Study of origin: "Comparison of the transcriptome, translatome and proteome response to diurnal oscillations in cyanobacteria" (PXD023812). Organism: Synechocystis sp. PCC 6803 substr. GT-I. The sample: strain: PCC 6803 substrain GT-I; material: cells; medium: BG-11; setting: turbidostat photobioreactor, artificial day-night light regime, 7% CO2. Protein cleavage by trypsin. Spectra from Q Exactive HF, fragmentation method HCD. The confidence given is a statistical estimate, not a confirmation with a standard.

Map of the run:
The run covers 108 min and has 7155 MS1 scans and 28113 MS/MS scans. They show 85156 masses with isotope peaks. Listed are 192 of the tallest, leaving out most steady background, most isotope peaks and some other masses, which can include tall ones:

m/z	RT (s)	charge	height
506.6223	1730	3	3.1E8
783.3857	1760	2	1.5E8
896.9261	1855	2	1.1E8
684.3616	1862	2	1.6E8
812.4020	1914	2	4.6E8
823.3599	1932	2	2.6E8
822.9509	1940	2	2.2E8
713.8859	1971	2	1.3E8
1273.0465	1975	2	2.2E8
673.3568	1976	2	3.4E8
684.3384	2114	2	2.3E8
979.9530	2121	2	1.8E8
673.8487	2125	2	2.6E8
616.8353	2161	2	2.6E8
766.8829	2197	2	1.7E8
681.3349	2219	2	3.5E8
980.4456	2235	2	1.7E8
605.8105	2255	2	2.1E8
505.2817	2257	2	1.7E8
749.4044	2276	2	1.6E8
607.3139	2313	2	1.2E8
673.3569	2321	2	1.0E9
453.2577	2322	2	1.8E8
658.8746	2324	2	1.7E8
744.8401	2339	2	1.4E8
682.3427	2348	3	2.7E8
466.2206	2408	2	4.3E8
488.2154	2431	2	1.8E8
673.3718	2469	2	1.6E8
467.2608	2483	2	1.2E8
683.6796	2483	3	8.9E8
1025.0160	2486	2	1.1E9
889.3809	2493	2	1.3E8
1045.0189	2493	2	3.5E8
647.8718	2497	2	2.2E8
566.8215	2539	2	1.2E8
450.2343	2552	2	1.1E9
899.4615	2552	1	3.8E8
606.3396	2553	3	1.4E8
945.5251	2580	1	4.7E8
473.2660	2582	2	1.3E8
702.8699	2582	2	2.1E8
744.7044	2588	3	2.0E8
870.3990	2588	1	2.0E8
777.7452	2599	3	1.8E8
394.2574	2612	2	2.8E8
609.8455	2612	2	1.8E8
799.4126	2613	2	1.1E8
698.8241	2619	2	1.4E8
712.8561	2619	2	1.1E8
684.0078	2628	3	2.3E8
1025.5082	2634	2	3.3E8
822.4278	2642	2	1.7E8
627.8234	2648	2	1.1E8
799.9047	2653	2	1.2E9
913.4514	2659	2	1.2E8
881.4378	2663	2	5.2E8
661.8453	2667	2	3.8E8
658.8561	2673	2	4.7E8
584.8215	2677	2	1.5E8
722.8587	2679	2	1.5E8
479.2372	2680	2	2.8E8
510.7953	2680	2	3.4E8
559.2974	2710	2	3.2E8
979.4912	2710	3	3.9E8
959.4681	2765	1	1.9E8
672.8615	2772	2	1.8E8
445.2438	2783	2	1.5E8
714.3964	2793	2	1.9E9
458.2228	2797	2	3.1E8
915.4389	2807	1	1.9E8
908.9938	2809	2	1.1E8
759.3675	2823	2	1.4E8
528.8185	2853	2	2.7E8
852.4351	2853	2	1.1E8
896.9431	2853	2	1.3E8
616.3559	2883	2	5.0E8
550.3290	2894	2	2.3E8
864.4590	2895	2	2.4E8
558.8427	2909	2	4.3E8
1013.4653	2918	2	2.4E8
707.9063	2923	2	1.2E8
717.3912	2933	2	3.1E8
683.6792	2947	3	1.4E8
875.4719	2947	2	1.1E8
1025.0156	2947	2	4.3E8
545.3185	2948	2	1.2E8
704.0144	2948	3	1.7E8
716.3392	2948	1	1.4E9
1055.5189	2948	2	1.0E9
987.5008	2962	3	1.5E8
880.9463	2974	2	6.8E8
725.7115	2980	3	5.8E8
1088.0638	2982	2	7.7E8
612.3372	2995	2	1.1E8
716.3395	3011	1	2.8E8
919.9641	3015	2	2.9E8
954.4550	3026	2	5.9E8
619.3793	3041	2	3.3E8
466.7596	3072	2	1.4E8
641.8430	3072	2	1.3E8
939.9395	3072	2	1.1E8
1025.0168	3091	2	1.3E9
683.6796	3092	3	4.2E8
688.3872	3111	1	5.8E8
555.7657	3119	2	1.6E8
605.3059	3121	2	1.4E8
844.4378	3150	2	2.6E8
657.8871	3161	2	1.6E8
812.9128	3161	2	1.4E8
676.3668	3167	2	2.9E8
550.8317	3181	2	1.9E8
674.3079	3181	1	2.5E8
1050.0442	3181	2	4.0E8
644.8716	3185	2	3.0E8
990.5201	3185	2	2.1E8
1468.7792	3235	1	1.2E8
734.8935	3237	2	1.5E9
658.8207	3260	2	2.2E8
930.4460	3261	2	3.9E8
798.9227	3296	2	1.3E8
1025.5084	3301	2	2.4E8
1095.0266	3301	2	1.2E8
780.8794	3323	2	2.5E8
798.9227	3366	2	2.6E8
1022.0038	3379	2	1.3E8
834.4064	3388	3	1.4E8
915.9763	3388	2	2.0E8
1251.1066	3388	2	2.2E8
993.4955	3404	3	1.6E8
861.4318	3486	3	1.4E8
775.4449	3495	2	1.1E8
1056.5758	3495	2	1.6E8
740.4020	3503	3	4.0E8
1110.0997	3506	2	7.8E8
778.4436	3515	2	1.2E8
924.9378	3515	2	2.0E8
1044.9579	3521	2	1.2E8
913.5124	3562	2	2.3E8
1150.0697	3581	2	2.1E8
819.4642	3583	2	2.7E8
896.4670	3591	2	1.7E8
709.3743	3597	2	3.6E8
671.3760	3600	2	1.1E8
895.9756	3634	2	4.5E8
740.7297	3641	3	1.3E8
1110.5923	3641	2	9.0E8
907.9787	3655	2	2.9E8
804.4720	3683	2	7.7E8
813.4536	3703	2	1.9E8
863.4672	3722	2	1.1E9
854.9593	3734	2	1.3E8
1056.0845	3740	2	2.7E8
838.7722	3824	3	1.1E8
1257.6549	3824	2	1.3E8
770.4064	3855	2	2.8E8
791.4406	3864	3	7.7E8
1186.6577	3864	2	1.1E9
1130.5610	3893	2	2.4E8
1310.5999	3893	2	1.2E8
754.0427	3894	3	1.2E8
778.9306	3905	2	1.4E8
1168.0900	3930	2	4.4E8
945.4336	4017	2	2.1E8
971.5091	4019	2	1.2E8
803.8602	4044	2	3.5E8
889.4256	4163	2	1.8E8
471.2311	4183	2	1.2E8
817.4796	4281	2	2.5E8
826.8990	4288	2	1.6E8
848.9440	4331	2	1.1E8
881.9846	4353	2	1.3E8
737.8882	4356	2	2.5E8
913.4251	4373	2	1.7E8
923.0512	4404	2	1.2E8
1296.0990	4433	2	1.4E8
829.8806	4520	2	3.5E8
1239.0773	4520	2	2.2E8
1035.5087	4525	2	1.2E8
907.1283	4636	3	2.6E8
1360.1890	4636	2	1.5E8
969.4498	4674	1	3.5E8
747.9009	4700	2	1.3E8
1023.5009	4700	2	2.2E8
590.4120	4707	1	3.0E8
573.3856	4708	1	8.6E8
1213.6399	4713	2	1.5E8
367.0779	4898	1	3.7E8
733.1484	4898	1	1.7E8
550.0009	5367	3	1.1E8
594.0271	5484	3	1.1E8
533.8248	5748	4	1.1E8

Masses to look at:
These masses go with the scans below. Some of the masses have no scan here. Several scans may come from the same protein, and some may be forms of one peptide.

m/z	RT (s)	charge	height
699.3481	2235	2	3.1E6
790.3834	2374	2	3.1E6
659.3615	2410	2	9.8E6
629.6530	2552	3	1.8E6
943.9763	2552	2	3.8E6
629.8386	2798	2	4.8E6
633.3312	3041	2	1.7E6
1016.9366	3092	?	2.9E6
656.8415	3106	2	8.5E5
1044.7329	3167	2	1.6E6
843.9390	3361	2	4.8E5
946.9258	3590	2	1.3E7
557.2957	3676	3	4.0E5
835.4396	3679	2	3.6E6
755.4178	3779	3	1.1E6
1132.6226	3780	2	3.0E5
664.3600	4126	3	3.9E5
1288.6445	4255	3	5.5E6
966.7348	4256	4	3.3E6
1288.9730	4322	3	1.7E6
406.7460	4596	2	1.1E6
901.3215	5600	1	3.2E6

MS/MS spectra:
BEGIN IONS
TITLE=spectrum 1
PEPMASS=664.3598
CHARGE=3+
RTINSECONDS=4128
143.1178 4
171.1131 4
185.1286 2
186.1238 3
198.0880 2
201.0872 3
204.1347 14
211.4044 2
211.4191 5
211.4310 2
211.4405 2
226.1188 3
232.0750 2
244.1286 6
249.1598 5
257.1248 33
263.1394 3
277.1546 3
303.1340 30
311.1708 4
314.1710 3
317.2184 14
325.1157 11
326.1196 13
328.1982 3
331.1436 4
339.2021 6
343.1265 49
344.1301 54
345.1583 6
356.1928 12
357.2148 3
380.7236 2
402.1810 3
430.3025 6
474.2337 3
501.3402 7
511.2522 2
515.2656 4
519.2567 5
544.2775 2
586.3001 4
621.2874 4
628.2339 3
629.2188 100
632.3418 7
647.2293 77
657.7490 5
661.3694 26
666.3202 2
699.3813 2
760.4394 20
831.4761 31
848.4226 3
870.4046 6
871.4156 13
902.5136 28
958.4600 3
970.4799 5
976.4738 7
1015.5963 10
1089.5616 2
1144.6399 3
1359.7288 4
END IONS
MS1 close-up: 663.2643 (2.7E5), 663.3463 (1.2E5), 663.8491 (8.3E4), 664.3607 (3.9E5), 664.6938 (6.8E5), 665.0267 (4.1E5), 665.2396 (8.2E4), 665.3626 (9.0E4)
Interpretation: GAQVYLGSAELAAVC(+57.02)ALLGK (0.99)
From: Aconitate hydratase B (acnB, P74582)
Identified fragments:
- y2-H2O+, 186.1238
- y2+, 204.1347
- b3+, 257.1248
- int. AEL, 314.1710
- y3+, 317.2184
- a4+, 328.1982
- int. AVC(+57.02), 331.1436
- int. C(+57.02)AL, 345.1583
- b4+, 356.1928
- y7++, 380.7236
- int. AAVC(+57.02), 402.1810
- y4+, 430.3025
- y5+, 501.3402
- b5+, 519.2567
- b6+, 632.3418
- y6+, 661.3694
- y7+, 760.4394
- y8+, 831.4761
- y9+, 902.5136
- b10-H2O+, 958.4600
- b10+, 976.4738
- y10+, 1015.5963
- b11+, 1089.5616
- y11+, 1144.6399
- y14+, 1359.7288

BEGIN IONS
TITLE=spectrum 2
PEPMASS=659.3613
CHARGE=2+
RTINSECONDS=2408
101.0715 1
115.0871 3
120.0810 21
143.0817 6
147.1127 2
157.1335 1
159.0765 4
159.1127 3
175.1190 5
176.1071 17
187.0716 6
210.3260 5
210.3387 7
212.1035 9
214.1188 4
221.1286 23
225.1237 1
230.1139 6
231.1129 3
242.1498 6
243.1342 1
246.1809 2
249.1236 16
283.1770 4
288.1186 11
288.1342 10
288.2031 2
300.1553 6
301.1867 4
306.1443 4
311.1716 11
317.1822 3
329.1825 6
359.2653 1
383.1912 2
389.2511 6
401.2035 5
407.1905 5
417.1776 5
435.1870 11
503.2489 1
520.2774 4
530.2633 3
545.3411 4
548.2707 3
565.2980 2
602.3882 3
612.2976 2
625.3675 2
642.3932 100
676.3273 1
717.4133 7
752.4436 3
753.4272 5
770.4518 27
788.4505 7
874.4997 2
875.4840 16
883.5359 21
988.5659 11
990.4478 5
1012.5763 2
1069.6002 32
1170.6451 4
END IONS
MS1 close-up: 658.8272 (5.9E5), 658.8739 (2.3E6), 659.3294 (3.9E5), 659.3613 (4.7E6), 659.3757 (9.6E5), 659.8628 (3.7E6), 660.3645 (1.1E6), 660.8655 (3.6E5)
Interpretation: FTGELQPGVTLR (0.99)
From: Aconitate hydratase B (acnB, P74582)
Identified fragments:
- Imm-Q, 101.0715
- Imm-F, 120.0810
- int. TG, 159.0765
- y1+, 175.1190
- int. GE, 187.0716
- a2+, 221.1286
- int. EL-H2O, 225.1237
- b2-H2O+, 231.1129
- int. LQ, 242.1498
- int. EL, 243.1342
- b2+, 249.1236
- int. TGE, 288.1186
- b3-H2O+, 288.1342
- y2+, 288.2031
- int. GEL, 300.1553
- b3+, 306.1443
- y3+, 389.2511
- int. TGEL, 401.2035
- a4+, 407.1905
- b4-H2O+, 417.1776
- b4+, 435.1870
- a5+, 520.2774
- b5-H2O+, 530.2633
- y5+, 545.3411
- b5+, 548.2707
- y6-NH3+, 625.3675
- y6+, 642.3932
- b6+, 676.3273
- y7-H2O+, 752.4436
- y7-NH3+, 753.4272
- y7+, 770.4518
- y8+, 883.5359
- y9+, 1012.5763
- y10+, 1069.6002
- y11+, 1170.6451

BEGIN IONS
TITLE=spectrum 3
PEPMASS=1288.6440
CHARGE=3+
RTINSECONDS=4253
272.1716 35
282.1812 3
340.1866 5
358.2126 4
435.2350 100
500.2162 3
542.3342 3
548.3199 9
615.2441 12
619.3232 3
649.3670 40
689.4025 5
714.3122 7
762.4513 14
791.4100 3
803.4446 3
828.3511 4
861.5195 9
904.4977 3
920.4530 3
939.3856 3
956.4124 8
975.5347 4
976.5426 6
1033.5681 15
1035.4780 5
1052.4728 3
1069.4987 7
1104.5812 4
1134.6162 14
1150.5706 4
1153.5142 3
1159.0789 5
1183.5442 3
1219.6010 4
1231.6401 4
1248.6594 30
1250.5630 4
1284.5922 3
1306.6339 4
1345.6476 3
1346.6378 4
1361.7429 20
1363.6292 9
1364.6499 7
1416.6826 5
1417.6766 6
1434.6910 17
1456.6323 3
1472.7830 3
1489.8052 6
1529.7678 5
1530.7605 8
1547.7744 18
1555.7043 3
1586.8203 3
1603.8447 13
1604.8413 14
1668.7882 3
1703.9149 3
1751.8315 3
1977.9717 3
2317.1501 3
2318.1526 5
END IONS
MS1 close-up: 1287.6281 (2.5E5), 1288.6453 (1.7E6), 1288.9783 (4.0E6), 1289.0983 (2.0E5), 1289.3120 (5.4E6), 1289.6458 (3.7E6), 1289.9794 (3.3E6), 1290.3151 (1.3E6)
Interpretation: IAPIFFNTAEDSGALPIEC(+57.02)DVNQLNTGDVITIYPR (0.99)
From: Aconitate hydratase B (acnB, P74582)
Identified fragments:
- y2+, 272.1716
- b3+, 282.1812
- int. PIE, 340.1866
- int. PIF, 358.2126
- y3+, 435.2350
- int. PIEC(+57.02), 500.2162
- b5+, 542.3342
- y4+, 548.3199
- int. PIEC(+57.02)D, 615.2441
- int. PIFFN, 619.3232
- y5+, 649.3670
- b6+, 689.4025
- int. PIEC(+57.02)DV, 714.3122
- y6+, 762.4513
- b7+, 803.4446
- y7+, 861.5195
- b8+, 904.4977
- b9+, 975.5347
- y8+, 976.5426
- y9+, 1033.5681
- b10+, 1104.5812
- y10+, 1134.6162
- y20-NH3++, 1150.5706
- y20++, 1159.0789
- b11+, 1219.6010
- y11-NH3+, 1231.6401
- y11+, 1248.6594
- b12+, 1306.6339
- b13-H2O+, 1345.6476
- b13-NH3+, 1346.6378
- y12+, 1361.7429
- b14-H2O+, 1416.6826
- b14-NH3+, 1417.6766
- b14+, 1434.6910
- y13-NH3+, 1472.7830
- y13+, 1489.8052
- b15-H2O+, 1529.7678
- b15-NH3+, 1530.7605
- b15+, 1547.7744
- y14-NH3+, 1586.8203
- y14+, 1603.8447
- y14+ 13C, 1604.8413
- y17+, 1977.9717
- y20+, 2317.1501
- y20+ 13C, 2318.1526

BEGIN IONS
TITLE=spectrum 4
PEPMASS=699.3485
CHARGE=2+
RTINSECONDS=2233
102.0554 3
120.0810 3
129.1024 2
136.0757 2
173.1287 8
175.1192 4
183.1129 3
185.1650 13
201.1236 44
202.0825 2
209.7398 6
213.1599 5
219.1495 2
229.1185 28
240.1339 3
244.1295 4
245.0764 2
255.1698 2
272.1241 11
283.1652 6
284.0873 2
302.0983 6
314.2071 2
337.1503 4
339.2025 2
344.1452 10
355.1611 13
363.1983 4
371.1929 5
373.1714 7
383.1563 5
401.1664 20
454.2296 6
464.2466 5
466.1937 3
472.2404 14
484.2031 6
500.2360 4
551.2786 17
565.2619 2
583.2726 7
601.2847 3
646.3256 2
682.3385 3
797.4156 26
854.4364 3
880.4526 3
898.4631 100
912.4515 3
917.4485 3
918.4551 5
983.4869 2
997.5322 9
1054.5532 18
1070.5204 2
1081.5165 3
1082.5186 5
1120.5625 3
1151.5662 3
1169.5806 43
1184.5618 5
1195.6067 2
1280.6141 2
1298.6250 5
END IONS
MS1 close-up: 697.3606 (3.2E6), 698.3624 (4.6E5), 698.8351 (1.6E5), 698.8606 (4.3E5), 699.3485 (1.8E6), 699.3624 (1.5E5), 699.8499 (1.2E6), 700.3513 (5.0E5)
Interpretation: VEDGVTVFSTSTR (0.99)
From: Aconitate hydratase B (acnB, P74582)
Identified fragments:
- Imm-E, 102.0554
- Imm-F, 120.0810
- y1+, 175.1192
- a2+, 201.1236
- b2+, 229.1185
- int. ED, 245.0764
- int. DGV, 272.1241
- int. EDG-H2O, 284.0873
- int. EDG, 302.0983
- b3+, 344.1452
- y3+, 363.1983
- a4+, 373.1714
- b4-H2O+, 383.1563
- b4+, 401.1664
- y4+, 464.2466
- a5+, 472.2404
- b5+, 500.2360
- y5+, 551.2786
- b6-H2O+, 583.2726
- b6+, 601.2847
- b7-H2O+, 682.3385
- y7+, 797.4156
- y8-H2O+, 880.4526
- y8+, 898.4631
- y9+, 997.5322
- y10+, 1054.5532
- y11-H2O+, 1151.5662
- y11+, 1169.5806
- y12-H2O+, 1280.6141
- y12+, 1298.6250
Probable second peptide in the scan: LVNSADNLM(+15.99)IYK, 2+, precursor 698.86. Ions: b2+ 213.1599, y7+ 912.4515, y8+ 983.4869, y9+ 1070.5204, y10+ 1184.5618

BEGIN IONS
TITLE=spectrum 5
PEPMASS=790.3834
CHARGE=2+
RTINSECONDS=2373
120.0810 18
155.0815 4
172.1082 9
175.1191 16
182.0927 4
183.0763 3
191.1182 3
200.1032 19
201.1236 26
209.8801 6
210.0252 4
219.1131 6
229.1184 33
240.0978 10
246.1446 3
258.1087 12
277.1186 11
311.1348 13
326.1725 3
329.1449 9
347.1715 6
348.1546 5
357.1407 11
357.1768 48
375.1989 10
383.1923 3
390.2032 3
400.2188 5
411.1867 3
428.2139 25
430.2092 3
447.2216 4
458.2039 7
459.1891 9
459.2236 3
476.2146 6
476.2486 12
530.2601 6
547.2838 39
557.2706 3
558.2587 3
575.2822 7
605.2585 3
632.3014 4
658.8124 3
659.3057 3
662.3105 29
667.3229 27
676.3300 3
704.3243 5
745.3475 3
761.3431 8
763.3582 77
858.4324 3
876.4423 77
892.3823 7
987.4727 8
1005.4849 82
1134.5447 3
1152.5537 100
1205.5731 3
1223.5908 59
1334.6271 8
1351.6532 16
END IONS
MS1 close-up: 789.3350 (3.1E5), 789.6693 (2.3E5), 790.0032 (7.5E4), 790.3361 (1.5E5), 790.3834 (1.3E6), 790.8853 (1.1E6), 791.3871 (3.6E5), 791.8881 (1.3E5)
Interpretation: VEQAFELTDATAER (0.99)
From: Aconitate hydratase B (acnB, P74582)
Identified fragments:
- Imm-F, 120.0810
- int. QA-CO, 172.1082
- y1+, 175.1191
- int. AF-CO, 191.1182
- int. QA, 200.1032
- a2+, 201.1236
- int. AF, 219.1131
- b2+, 229.1184
- int. EQ-H2O, 240.0978
- int. EQ, 258.1087
- int. FE, 277.1186
- int. EQA-H2O, 311.1348
- int. EQA, 329.1449
- int. QAF, 347.1715
- int. AFE, 348.1546
- b3+, 357.1768
- y3+, 375.1989
- int. FEL, 390.2032
- a4+, 400.2188
- b4-NH3+, 411.1867
- b4+, 428.2139
- y8-NH3++, 430.2092
- y4-NH3+, 459.2236
- int. EQAF, 476.2146
- y4+, 476.2486
- y5-NH3+, 530.2601
- y5+, 547.2838
- b5-H2O+, 557.2706
- b5-NH3+, 558.2587
- b5+, 575.2822
- y6+, 662.3105
- y12-H2O++, 667.3229
- y12++, 676.3300
- b6+, 704.3243
- y7-H2O+, 745.3475
- y7+, 763.3582
- y8-H2O+, 858.4324
- y8+, 876.4423
- y9-H2O+, 987.4727
- y9+, 1005.4849
- y10-H2O+, 1134.5447
- y10+, 1152.5537
- b11+, 1205.5731
- y11+, 1223.5908
- y12-NH3+, 1334.6271
- y12+, 1351.6532

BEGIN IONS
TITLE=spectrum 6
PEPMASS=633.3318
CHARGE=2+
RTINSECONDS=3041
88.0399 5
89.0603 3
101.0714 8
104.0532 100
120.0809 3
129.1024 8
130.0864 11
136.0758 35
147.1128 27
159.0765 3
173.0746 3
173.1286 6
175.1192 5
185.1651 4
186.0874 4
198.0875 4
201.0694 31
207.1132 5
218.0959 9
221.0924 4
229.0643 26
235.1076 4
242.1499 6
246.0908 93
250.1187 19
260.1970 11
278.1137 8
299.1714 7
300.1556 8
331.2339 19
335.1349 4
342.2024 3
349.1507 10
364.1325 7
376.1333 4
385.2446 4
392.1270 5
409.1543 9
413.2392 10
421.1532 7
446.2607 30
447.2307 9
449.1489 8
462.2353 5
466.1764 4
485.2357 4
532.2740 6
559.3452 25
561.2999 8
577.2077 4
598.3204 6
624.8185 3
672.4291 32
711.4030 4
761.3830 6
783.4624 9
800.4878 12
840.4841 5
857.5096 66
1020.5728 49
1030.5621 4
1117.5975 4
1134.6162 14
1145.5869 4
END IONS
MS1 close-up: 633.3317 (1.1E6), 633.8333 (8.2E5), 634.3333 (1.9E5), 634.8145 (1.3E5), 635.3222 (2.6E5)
Interpretation: MNYGQLIDAIK (0.99)
From: ATP-dependent zinc metalloprotease FtsH 1 (ftsH1, P73179)
Identified fragments:
- Imm-D, 88.0399
- Imm-Q, 101.0714
- Imm-M, 104.0532
- y1-H2O+, 129.1024
- y1-NH3+, 130.0864
- Imm-Y, 136.0758
- y1+, 147.1128
- int. GQ, 186.0874
- a2+, 218.0959
- int. YG, 221.0924
- b2-NH3+, 229.0643
- int. QL, 242.1499
- b2+, 246.0908
- int. NY-CO, 250.1187
- y2+, 260.1970
- int. NY, 278.1137
- int. GQL, 299.1714
- int. IDA, 300.1556
- y3+, 331.2339
- int. NYG, 335.1349
- int. LID, 342.2024
- int. YGQ, 349.1507
- b3-NH3+, 392.1270
- b3+, 409.1543
- int. LIDA, 413.2392
- y4+, 446.2607
- b4-NH3+, 449.1489
- int. YGQL, 462.2353
- b4+, 466.1764
- y5+, 559.3452
- b5-NH3+, 577.2077
- p-NH3++, 624.8185
- y6+, 672.4291
- y7-NH3+, 783.4624
- y7+, 800.4878
- y8-NH3+, 840.4841
- y8+, 857.5096
- y9+, 1020.5728
- y10-NH3+, 1117.5975
- y10+, 1134.6162

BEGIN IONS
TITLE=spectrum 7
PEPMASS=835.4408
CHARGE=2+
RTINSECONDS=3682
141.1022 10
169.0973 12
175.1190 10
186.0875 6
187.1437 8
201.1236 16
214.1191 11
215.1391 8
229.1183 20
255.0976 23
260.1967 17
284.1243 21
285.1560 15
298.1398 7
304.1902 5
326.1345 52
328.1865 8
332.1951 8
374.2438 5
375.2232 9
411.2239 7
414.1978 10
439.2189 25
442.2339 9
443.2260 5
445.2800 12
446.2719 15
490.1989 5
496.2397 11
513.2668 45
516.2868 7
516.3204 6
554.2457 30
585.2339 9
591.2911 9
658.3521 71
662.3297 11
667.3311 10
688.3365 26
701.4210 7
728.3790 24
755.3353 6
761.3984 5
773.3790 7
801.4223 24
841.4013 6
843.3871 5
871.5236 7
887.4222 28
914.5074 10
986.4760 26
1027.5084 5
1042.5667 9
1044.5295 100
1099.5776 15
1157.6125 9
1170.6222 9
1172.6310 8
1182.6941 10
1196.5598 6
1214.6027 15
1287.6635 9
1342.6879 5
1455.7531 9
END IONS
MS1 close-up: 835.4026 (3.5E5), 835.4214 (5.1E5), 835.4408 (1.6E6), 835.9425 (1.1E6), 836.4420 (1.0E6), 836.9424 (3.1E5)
Interpretation: DIVNAIPWVAMQQGK (0.99)
From: Aconitate hydratase B (acnB, P74582)
Identified fragments:
- a2+, 201.1236
- b2+, 229.1183
- int. VNA, 285.1560
- b3+, 328.1865
- y3+, 332.1951
- b4+, 442.2339
- y4-NH3+, 443.2260
- b5-NH3+, 496.2397
- b5+, 513.2668
- y5+, 591.2911
- y6+, 662.3297
- y7+, 761.3984
- y9-NH3+, 1027.5084
- y9+, 1044.5295
- y10+, 1157.6125
- y12+, 1342.6879

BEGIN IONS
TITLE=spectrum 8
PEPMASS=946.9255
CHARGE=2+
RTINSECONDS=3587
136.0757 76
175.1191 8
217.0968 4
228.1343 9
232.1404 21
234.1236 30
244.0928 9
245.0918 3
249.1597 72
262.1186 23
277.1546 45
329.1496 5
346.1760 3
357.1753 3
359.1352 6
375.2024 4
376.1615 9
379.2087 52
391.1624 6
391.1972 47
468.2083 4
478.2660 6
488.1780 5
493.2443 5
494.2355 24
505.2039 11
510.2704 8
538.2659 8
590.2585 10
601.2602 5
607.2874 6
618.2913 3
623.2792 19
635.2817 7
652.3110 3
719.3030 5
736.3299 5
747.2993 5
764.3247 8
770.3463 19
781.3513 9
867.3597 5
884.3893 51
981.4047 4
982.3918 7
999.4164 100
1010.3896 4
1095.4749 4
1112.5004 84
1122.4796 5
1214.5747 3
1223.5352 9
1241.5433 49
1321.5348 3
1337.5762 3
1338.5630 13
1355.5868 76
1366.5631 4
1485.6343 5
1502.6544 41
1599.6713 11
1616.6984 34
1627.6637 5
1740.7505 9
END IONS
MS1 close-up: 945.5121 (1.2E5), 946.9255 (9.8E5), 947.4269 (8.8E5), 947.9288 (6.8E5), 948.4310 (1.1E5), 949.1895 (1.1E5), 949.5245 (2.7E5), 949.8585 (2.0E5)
Interpretation: YLNFNEIDNFEDFGR (0.99)
From: Aconitate hydratase B (acnB, P74582)
Identified fragments:
- Imm-Y, 136.0757
- y1+, 175.1191
- int. LN, 228.1343
- y2+, 232.1404
- int. NF-CO, 234.1236
- int. NE, 244.0928
- a2+, 249.1597
- int. NF, 262.1186
- b2+, 277.1546
- int. NEI, 357.1753
- int. LNF, 375.2024
- int. NFN, 376.1615
- y3+, 379.2087
- int. FNE, 391.1624
- b3+, 391.1972
- y4+, 494.2355
- int. NFNE, 505.2039
- a4+, 510.2704
- b4+, 538.2659
- y5+, 623.2792
- b5-NH3+, 635.2817
- b5+, 652.3110
- b6-NH3+, 764.3247
- y6+, 770.3463
- b6+, 781.3513
- y7-NH3+, 867.3597
- y7+, 884.3893
- y8-H2O+, 981.4047
- y8-NH3+, 982.3918
- y8+, 999.4164
- y9-NH3+, 1095.4749
- y9+, 1112.5004
- y10-H2O+, 1223.5352
- y10+, 1241.5433
- y11-H2O+, 1337.5762
- y11-NH3+, 1338.5630
- y11+, 1355.5868
- y12-NH3+, 1485.6343
- y12+, 1502.6544
- y13-NH3+, 1599.6713
- y13+, 1616.6984

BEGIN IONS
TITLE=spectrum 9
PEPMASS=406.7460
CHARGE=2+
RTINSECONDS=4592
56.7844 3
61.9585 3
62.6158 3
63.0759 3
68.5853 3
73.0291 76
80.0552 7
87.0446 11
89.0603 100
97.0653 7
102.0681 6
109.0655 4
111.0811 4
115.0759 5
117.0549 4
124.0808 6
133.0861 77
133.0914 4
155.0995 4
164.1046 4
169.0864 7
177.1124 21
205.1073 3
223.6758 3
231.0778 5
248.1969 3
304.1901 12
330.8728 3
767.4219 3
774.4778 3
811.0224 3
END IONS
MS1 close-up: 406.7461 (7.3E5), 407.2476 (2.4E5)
Interpretation: unassigned

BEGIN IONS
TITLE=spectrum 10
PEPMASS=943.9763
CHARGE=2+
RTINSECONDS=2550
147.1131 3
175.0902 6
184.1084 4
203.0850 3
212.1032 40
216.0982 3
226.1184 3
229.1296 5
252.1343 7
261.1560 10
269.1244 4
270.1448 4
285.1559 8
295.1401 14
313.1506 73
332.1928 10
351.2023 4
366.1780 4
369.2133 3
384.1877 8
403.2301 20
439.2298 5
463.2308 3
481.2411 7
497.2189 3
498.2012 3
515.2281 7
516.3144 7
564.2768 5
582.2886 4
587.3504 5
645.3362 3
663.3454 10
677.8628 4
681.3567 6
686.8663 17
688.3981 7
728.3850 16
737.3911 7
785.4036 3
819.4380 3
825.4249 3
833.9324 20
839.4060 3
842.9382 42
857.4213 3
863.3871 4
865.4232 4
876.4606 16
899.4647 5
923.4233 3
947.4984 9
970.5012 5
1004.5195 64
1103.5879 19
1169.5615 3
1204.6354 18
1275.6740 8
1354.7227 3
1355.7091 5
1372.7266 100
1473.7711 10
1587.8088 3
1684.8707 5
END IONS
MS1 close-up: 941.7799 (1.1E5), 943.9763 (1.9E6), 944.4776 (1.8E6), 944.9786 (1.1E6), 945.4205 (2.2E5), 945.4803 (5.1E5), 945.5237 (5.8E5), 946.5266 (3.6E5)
Interpretation: AMPNTPATVGAGMTAIAANK (0.99)
From: Pyrroline-5-carboxylate reductase (proC, P74572)
Identified fragments:
- y1+, 147.1131
- a2+, 175.0902
- int. PN-CO, 184.1084
- b2+, 203.0850
- int. PN, 212.1032
- int. NT, 216.0982
- int. TPA-H2O, 252.1343
- y2+, 261.1560
- int. TPA, 270.1448
- int. VGAG, 285.1559
- int. PNT-H2O, 295.1401
- int. PNT, 313.1506
- y3+, 332.1928
- int. PATV, 369.2133
- int. NTPA, 384.1877
- y4+, 403.2301
- int. PNTPA, 481.2411
- b5-H2O+, 497.2189
- b5-NH3+, 498.2012
- b5+, 515.2281
- y5+, 516.3144
- int. PNTPAT, 582.2886
- y6+, 587.3504
- y15-H2O++, 677.8628
- y15++, 686.8663
- y7+, 688.3981
- y16-H2O++, 728.3850
- y16++, 737.3911
- y17-H2O++, 785.4036
- y8+, 819.4380
- y18-H2O++, 833.9324
- y18++, 842.9382
- b9-H2O+, 865.4232
- y9+, 876.4606
- b10-NH3+, 923.4233
- y10+, 947.4984
- y11+, 1004.5195
- y12+, 1103.5879
- y13+, 1204.6354
- y14+, 1275.6740
- y15-H2O+, 1354.7227
- y15-NH3+, 1355.7091
- y15+, 1372.7266
- y16+, 1473.7711
- y17+, 1587.8088
- y18+, 1684.8707

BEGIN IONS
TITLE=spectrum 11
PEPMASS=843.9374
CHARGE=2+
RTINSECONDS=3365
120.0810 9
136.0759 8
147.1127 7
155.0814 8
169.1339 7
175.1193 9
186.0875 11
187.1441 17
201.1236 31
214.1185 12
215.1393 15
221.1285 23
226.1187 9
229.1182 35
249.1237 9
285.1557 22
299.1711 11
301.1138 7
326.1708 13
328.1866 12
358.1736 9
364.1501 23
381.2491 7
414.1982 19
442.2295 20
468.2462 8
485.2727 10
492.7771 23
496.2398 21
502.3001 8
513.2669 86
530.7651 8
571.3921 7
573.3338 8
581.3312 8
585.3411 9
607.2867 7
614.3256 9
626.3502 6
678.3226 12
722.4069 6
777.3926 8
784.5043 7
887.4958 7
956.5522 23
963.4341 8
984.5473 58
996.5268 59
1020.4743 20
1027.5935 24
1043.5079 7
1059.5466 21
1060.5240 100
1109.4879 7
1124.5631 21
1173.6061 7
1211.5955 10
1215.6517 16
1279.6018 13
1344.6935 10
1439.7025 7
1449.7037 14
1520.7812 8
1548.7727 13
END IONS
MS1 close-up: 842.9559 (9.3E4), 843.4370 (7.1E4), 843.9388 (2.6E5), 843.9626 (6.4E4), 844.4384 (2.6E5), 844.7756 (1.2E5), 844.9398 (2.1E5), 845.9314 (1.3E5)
Interpretation: DIVNAIPWVAM(+15.99)QQGK isolated at M+1 (0.99)
From: Aconitate hydratase B (acnB, P74582)
Identified fragments:
- y1+, 147.1127
- a2+, 201.1236
- b2+, 229.1182
- int. VNA, 285.1557
- int. NAI, 299.1711
- b3+, 328.1866
- b4+, 442.2295
- a5+, 485.2727
- b5-NH3+, 496.2398
- b5+, 513.2669
- y9++, 530.7651
- y5+, 607.2867
- y6-CH4SO+, 614.3256
- b6+, 626.3502
- y6+, 678.3226
- y7+, 777.3926
- y9-CH4SO+, 996.5268
- y9+, 1060.5240
- y10+, 1173.6061

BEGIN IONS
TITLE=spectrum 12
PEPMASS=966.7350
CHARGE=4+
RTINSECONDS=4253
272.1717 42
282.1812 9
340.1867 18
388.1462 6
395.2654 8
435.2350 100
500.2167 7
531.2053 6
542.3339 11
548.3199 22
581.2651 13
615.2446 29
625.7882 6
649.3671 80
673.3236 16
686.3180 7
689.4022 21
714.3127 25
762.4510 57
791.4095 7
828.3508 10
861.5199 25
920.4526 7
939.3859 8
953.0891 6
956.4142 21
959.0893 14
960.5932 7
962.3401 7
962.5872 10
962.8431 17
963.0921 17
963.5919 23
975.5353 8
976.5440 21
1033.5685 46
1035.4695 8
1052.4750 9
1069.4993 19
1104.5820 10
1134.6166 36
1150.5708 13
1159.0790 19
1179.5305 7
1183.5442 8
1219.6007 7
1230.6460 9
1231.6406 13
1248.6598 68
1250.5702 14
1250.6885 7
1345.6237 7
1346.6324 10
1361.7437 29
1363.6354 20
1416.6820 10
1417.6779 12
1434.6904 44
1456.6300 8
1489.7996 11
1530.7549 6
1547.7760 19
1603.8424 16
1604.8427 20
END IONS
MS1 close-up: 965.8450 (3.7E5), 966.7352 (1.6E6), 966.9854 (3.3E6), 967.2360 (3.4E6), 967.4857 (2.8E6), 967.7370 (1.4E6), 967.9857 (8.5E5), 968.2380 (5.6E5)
The same neutral mass as scan 3, at another charge and at about the same time. The peaks in common include scan 3's y8+, y9+, y10+, y11+, y12+, y13+, y14+ and y20++.
Interpretation: IAPIFFNTAEDSGALPIEC(+57.02)DVNQLNTGDVITIYPR (0.99)
From: Aconitate hydratase B (acnB, P74582)
Identified fragments:
- y2+, 272.1717
- b3+, 282.1812
- int. PIE, 340.1867
- int. NTGD, 388.1462
- b4+, 395.2654
- y3+, 435.2350
- int. PIEC(+57.02), 500.2167
- b5+, 542.3339
- y4+, 548.3199
- int. PIEC(+57.02)D, 615.2446
- y5+, 649.3671
- b6+, 689.4022
- int. PIEC(+57.02)DV, 714.3127
- y6+, 762.4510
- y7+, 861.5199
- b9+, 975.5353
- y8+, 976.5440
- y9+, 1033.5685
- b10+, 1104.5820
- y10+, 1134.6166
- y20-NH3++, 1150.5708
- y20++, 1159.0790
- b11+, 1219.6007
- y11-H2O+, 1230.6460
- y11-NH3+, 1231.6406
- y11+, 1248.6598
- b13-NH3+, 1346.6324
- y12+, 1361.7437
- b14-H2O+, 1416.6820
- b14-H2O+ 13C, 1417.6779
- b14+, 1434.6904
- y13+, 1489.7996
- b15-NH3+, 1530.7549
- b15+, 1547.7760
- y14+, 1603.8424
- y14+ 13C, 1604.8427

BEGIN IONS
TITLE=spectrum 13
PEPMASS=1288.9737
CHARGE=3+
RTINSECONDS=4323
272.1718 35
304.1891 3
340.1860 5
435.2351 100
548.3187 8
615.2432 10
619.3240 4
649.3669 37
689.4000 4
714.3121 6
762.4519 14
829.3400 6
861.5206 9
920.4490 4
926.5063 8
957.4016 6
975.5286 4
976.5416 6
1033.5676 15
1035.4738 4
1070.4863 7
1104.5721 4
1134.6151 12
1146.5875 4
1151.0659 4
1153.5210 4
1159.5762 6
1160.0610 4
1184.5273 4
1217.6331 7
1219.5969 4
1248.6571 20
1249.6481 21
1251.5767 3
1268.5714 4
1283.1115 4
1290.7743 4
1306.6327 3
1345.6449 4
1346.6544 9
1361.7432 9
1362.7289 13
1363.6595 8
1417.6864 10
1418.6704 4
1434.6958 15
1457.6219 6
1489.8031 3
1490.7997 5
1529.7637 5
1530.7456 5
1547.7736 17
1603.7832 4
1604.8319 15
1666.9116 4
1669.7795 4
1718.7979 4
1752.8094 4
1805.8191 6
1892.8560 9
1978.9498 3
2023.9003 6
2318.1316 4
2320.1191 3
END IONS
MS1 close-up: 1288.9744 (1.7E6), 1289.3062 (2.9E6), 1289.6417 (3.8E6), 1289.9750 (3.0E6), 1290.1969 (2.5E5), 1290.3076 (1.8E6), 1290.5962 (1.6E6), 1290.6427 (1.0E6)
Relative to scan 12, the neutral mass is about 0.99 Da heavier. Shared peaks include that scan's y6+, y7+, y8+, y9+, y10+, y11+, y12+ and y13+. Shifted by that mass, divided by the ion's charge: that scan's y14+ to 1604.8319, y20++ to 1159.5762.
Interpretation: IAPIFFNTAEDSGALPIEC(+57.02)DVN(+0.98)QLNTGDVITIYPR (0.65); IAPIFFNTAEDSGALPIEC(+57.02)DVNQLN(+0.98)TGDVITIYPR (0.30); IAPIFFNTAEDSGALPIEC(+57.02)DVNQ(+0.98)LNTGDVITIYPR (0.05)
The doubt is over which residue is modified.
From: Aconitate hydratase B (acnB, P74582)
Identified fragments, taking the likeliest candidate:
- y2+, 272.1718
- int. PIE, 340.1860
- y3+, 435.2351
- y4+, 548.3187
- int. PIEC(+57.02)D, 615.2432
- int. PIFFN, 619.3240
- y5+, 649.3669
- b6+, 689.4000
- int. PIEC(+57.02)DV, 714.3121
- y6+, 762.4519
- y7+, 861.5206
- b9+, 975.5286
- y8+, 976.5416
- y9+, 1033.5676
- b10+, 1104.5721
- y10+, 1134.6151
- y20-NH3++, 1151.0659
- y20++, 1159.5762
- b11+, 1219.5969
- y11+, 1248.6571
- b12+, 1306.6327
- b13-H2O+, 1345.6449
- y12+, 1361.7432
- b13+, 1363.6595
- b14+, 1434.6958
- y13+, 1489.8031
- y13+ 13C, 1490.7997
- b15-H2O+, 1529.7637
- b15-NH3+, 1530.7456
- b15+, 1547.7736
- y14+, 1604.8319
- y17+, 1978.9498
- y20+, 2318.1316

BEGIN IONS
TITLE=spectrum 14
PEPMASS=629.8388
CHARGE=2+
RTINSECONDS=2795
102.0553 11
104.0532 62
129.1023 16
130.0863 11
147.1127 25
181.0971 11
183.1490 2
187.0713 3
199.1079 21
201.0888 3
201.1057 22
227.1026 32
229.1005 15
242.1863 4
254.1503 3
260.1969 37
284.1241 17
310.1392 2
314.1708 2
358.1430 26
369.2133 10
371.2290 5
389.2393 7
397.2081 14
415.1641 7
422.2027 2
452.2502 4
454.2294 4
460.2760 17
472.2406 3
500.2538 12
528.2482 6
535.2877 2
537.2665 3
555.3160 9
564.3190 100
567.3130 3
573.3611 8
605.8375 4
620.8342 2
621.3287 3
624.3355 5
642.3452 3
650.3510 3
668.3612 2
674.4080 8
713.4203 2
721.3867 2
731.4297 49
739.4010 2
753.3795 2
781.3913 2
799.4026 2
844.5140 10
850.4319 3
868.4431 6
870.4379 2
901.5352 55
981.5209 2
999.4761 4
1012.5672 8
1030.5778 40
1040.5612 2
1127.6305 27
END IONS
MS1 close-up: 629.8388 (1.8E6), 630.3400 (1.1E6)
Interpretation: MPEGLGTIAELK (0.99)
From: Aconitate hydratase B (acnB, P74582)
Identified fragments:
- Imm-E, 102.0553
- Imm-M, 104.0532
- y1-H2O+, 129.1023
- y1-NH3+, 130.0863
- y1+, 147.1127
- int. EG, 187.0713
- int. PE-CO, 199.1079
- int. AE, 201.0888
- a2+, 201.1057
- int. PE, 227.1026
- b2+, 229.1005
- y2-H2O+, 242.1863
- y2+, 260.1969
- int. PEG, 284.1241
- int. IAE, 314.1708
- b3+, 358.1430
- y3-H2O+, 371.2290
- y3+, 389.2393
- int. PEGL, 397.2081
- b4+, 415.1641
- int. PEGLG, 454.2294
- y4+, 460.2760
- a5+, 500.2538
- b5+, 528.2482
- y11-H2O++, 555.3160
- y11++, 564.3190
- y5+, 573.3611
- p-H2O++, 620.8342
- p-NH3++, 621.3287
- y6+, 674.4080
- y7-H2O+, 713.4203
- y7+, 731.4297
- b8-H2O+, 781.3913
- b8+, 799.4026
- y8+, 844.5140
- b9+, 870.4379
- y9+, 901.5352
- b10+, 999.4761
- y10-H2O+, 1012.5672
- y10+, 1030.5778
- y11+, 1127.6305

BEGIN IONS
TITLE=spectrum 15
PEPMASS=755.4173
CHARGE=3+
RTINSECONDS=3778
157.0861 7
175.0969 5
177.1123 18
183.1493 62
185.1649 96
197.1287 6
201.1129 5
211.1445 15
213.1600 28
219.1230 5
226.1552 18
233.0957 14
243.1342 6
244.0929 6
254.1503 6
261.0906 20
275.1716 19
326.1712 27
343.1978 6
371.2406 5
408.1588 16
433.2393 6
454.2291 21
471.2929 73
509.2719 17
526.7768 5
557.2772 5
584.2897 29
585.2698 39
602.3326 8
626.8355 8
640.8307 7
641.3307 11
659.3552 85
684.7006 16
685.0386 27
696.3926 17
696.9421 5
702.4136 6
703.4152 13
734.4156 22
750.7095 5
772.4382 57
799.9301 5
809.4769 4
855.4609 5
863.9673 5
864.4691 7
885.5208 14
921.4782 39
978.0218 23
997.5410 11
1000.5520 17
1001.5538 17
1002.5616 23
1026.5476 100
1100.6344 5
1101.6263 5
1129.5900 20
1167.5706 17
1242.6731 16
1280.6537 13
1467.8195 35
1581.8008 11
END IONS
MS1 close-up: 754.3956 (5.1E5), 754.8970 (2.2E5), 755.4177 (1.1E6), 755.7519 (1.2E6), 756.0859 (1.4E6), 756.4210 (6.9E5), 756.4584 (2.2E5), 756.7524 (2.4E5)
Interpretation: VIPLDQMPKIEDILGMPVGAK (0.99)
From: Aconitate hydratase B (acnB, P74582)
Identified fragments:
- int. IP-CO, 183.1493
- a2+, 185.1649
- int. PV, 197.1287
- int. IP, 211.1445
- b2+, 213.1600
- int. PK, 226.1552
- int. IE, 243.1342
- int. DQ, 244.0929
- int. PVG, 254.1503
- y3+, 275.1716
- int. PLD, 326.1712
- int. PLDQ, 454.2291
- y5+, 471.2929
- int. PLDQM, 585.2698
- y6+, 602.3326
- y7+, 659.3552
- y19+++, 684.7006
- y19+++ 13C, 685.0386
- int. PKIEDI, 696.3926
- y14++, 734.4156
- y8+, 772.4382
- y15++, 799.9301
- y16++, 863.9673
- y16++ 13C, 864.4691
- y9+, 885.5208
- y17++, 921.4782
- y18++, 978.0218
- y10+, 1000.5520
- y10+ 13C, 1001.5538
- y19++, 1026.5476
- y11+, 1129.5900
- y12+, 1242.6731
- y14+, 1467.8195

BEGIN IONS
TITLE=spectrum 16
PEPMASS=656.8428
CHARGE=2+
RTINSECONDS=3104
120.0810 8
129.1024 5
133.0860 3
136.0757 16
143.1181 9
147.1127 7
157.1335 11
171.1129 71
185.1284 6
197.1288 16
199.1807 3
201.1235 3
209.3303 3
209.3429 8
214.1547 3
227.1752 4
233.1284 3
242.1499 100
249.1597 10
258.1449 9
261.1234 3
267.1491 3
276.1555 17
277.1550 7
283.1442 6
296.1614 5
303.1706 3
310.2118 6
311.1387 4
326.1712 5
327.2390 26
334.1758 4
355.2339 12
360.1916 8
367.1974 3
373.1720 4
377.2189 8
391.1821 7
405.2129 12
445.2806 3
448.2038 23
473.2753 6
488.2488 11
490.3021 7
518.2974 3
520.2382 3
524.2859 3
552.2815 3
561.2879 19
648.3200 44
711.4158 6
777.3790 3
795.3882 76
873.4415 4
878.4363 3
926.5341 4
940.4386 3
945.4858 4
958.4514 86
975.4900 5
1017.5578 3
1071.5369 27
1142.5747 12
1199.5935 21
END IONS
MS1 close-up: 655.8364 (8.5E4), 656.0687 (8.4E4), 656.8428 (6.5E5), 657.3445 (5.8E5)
Interpretation: LGALYFSLGDEK (0.99)
From: Slr0626 protein (slr0626, Q55870)
Identified fragments:
- Imm-F, 120.0810
- y1-H2O+, 129.1024
- Imm-Y, 136.0757
- a2+, 143.1181
- y1+, 147.1127
- int. AL-CO, 157.1335
- b2+, 171.1129
- int. AL, 185.1284
- int. SL, 201.1235
- a3+, 214.1547
- b3+, 242.1499
- int. LY-CO, 249.1597
- y2-H2O+, 258.1449
- y2+, 276.1555
- int. LY, 277.1550
- int. YF-CO, 283.1442
- int. YF, 311.1387
- a4+, 327.2390
- b4+, 355.2339
- y3-H2O+, 373.1720
- y3+, 391.1821
- int. GALY, 405.2129
- y4+, 448.2038
- a5+, 490.3021
- b5+, 518.2974
- y5+, 561.2879
- y6+, 648.3200
- y7-H2O+, 777.3790
- y7+, 795.3882
- y8-H2O+, 940.4386
- y8+, 958.4514
- y9+, 1071.5369
- y10+, 1142.5747
- y11+, 1199.5935

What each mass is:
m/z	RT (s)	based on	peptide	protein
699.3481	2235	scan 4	VEDGVTVFSTSTR	acnB
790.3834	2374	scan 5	VEQAFELTDATAER	acnB
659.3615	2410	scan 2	FTGELQPGVTLR	acnB
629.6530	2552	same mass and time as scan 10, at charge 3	AMPNTPATVGAGMTAIAANK	proC
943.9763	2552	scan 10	AMPNTPATVGAGMTAIAANK	proC
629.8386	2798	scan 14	MPEGLGTIAELK	acnB
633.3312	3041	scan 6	MNYGQLIDAIK	ftsH1
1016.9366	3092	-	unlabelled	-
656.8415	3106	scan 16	LGALYFSLGDEK	Slr0626 protein (Q55870)
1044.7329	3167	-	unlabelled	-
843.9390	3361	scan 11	DIVNAIPWVAM(+15.99)QQGK isolated at M+1	acnB
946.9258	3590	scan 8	YLNFNEIDNFEDFGR	acnB
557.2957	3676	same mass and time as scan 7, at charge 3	DIVNAIPWVAMQQGK	acnB
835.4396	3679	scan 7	DIVNAIPWVAMQQGK	acnB
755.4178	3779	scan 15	VIPLDQMPKIEDILGMPVGAK	acnB
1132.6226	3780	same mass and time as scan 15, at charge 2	VIPLDQMPKIEDILGMPVGAK	acnB
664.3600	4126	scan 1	GAQVYLGSAELAAVC(+57.02)ALLGK	acnB
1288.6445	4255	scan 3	IAPIFFNTAEDSGALPIEC(+57.02)DVNQLNTGDVITIYPR	acnB
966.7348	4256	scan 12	IAPIFFNTAEDSGALPIEC(+57.02)DVNQLNTGDVITIYPR	acnB
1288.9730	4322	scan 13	IAPIFFNTAEDSGALPIEC(+57.02)DVN(+0.98)QLNTGDVITIYPR (site uncertain)	acnB
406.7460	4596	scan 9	unlabelled	-
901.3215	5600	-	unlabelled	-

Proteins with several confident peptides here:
- Scans 1, 2, 3, 4, 5, 7, 8, 11, 12, 13, 14 and 15: 9 peptides of Aconitate hydratase B (acnB, P74582). These scans cover residues 207-218, 269-303, 526-552, 579-592, 768-780, 789-808 and 833-868 of its 868 residues.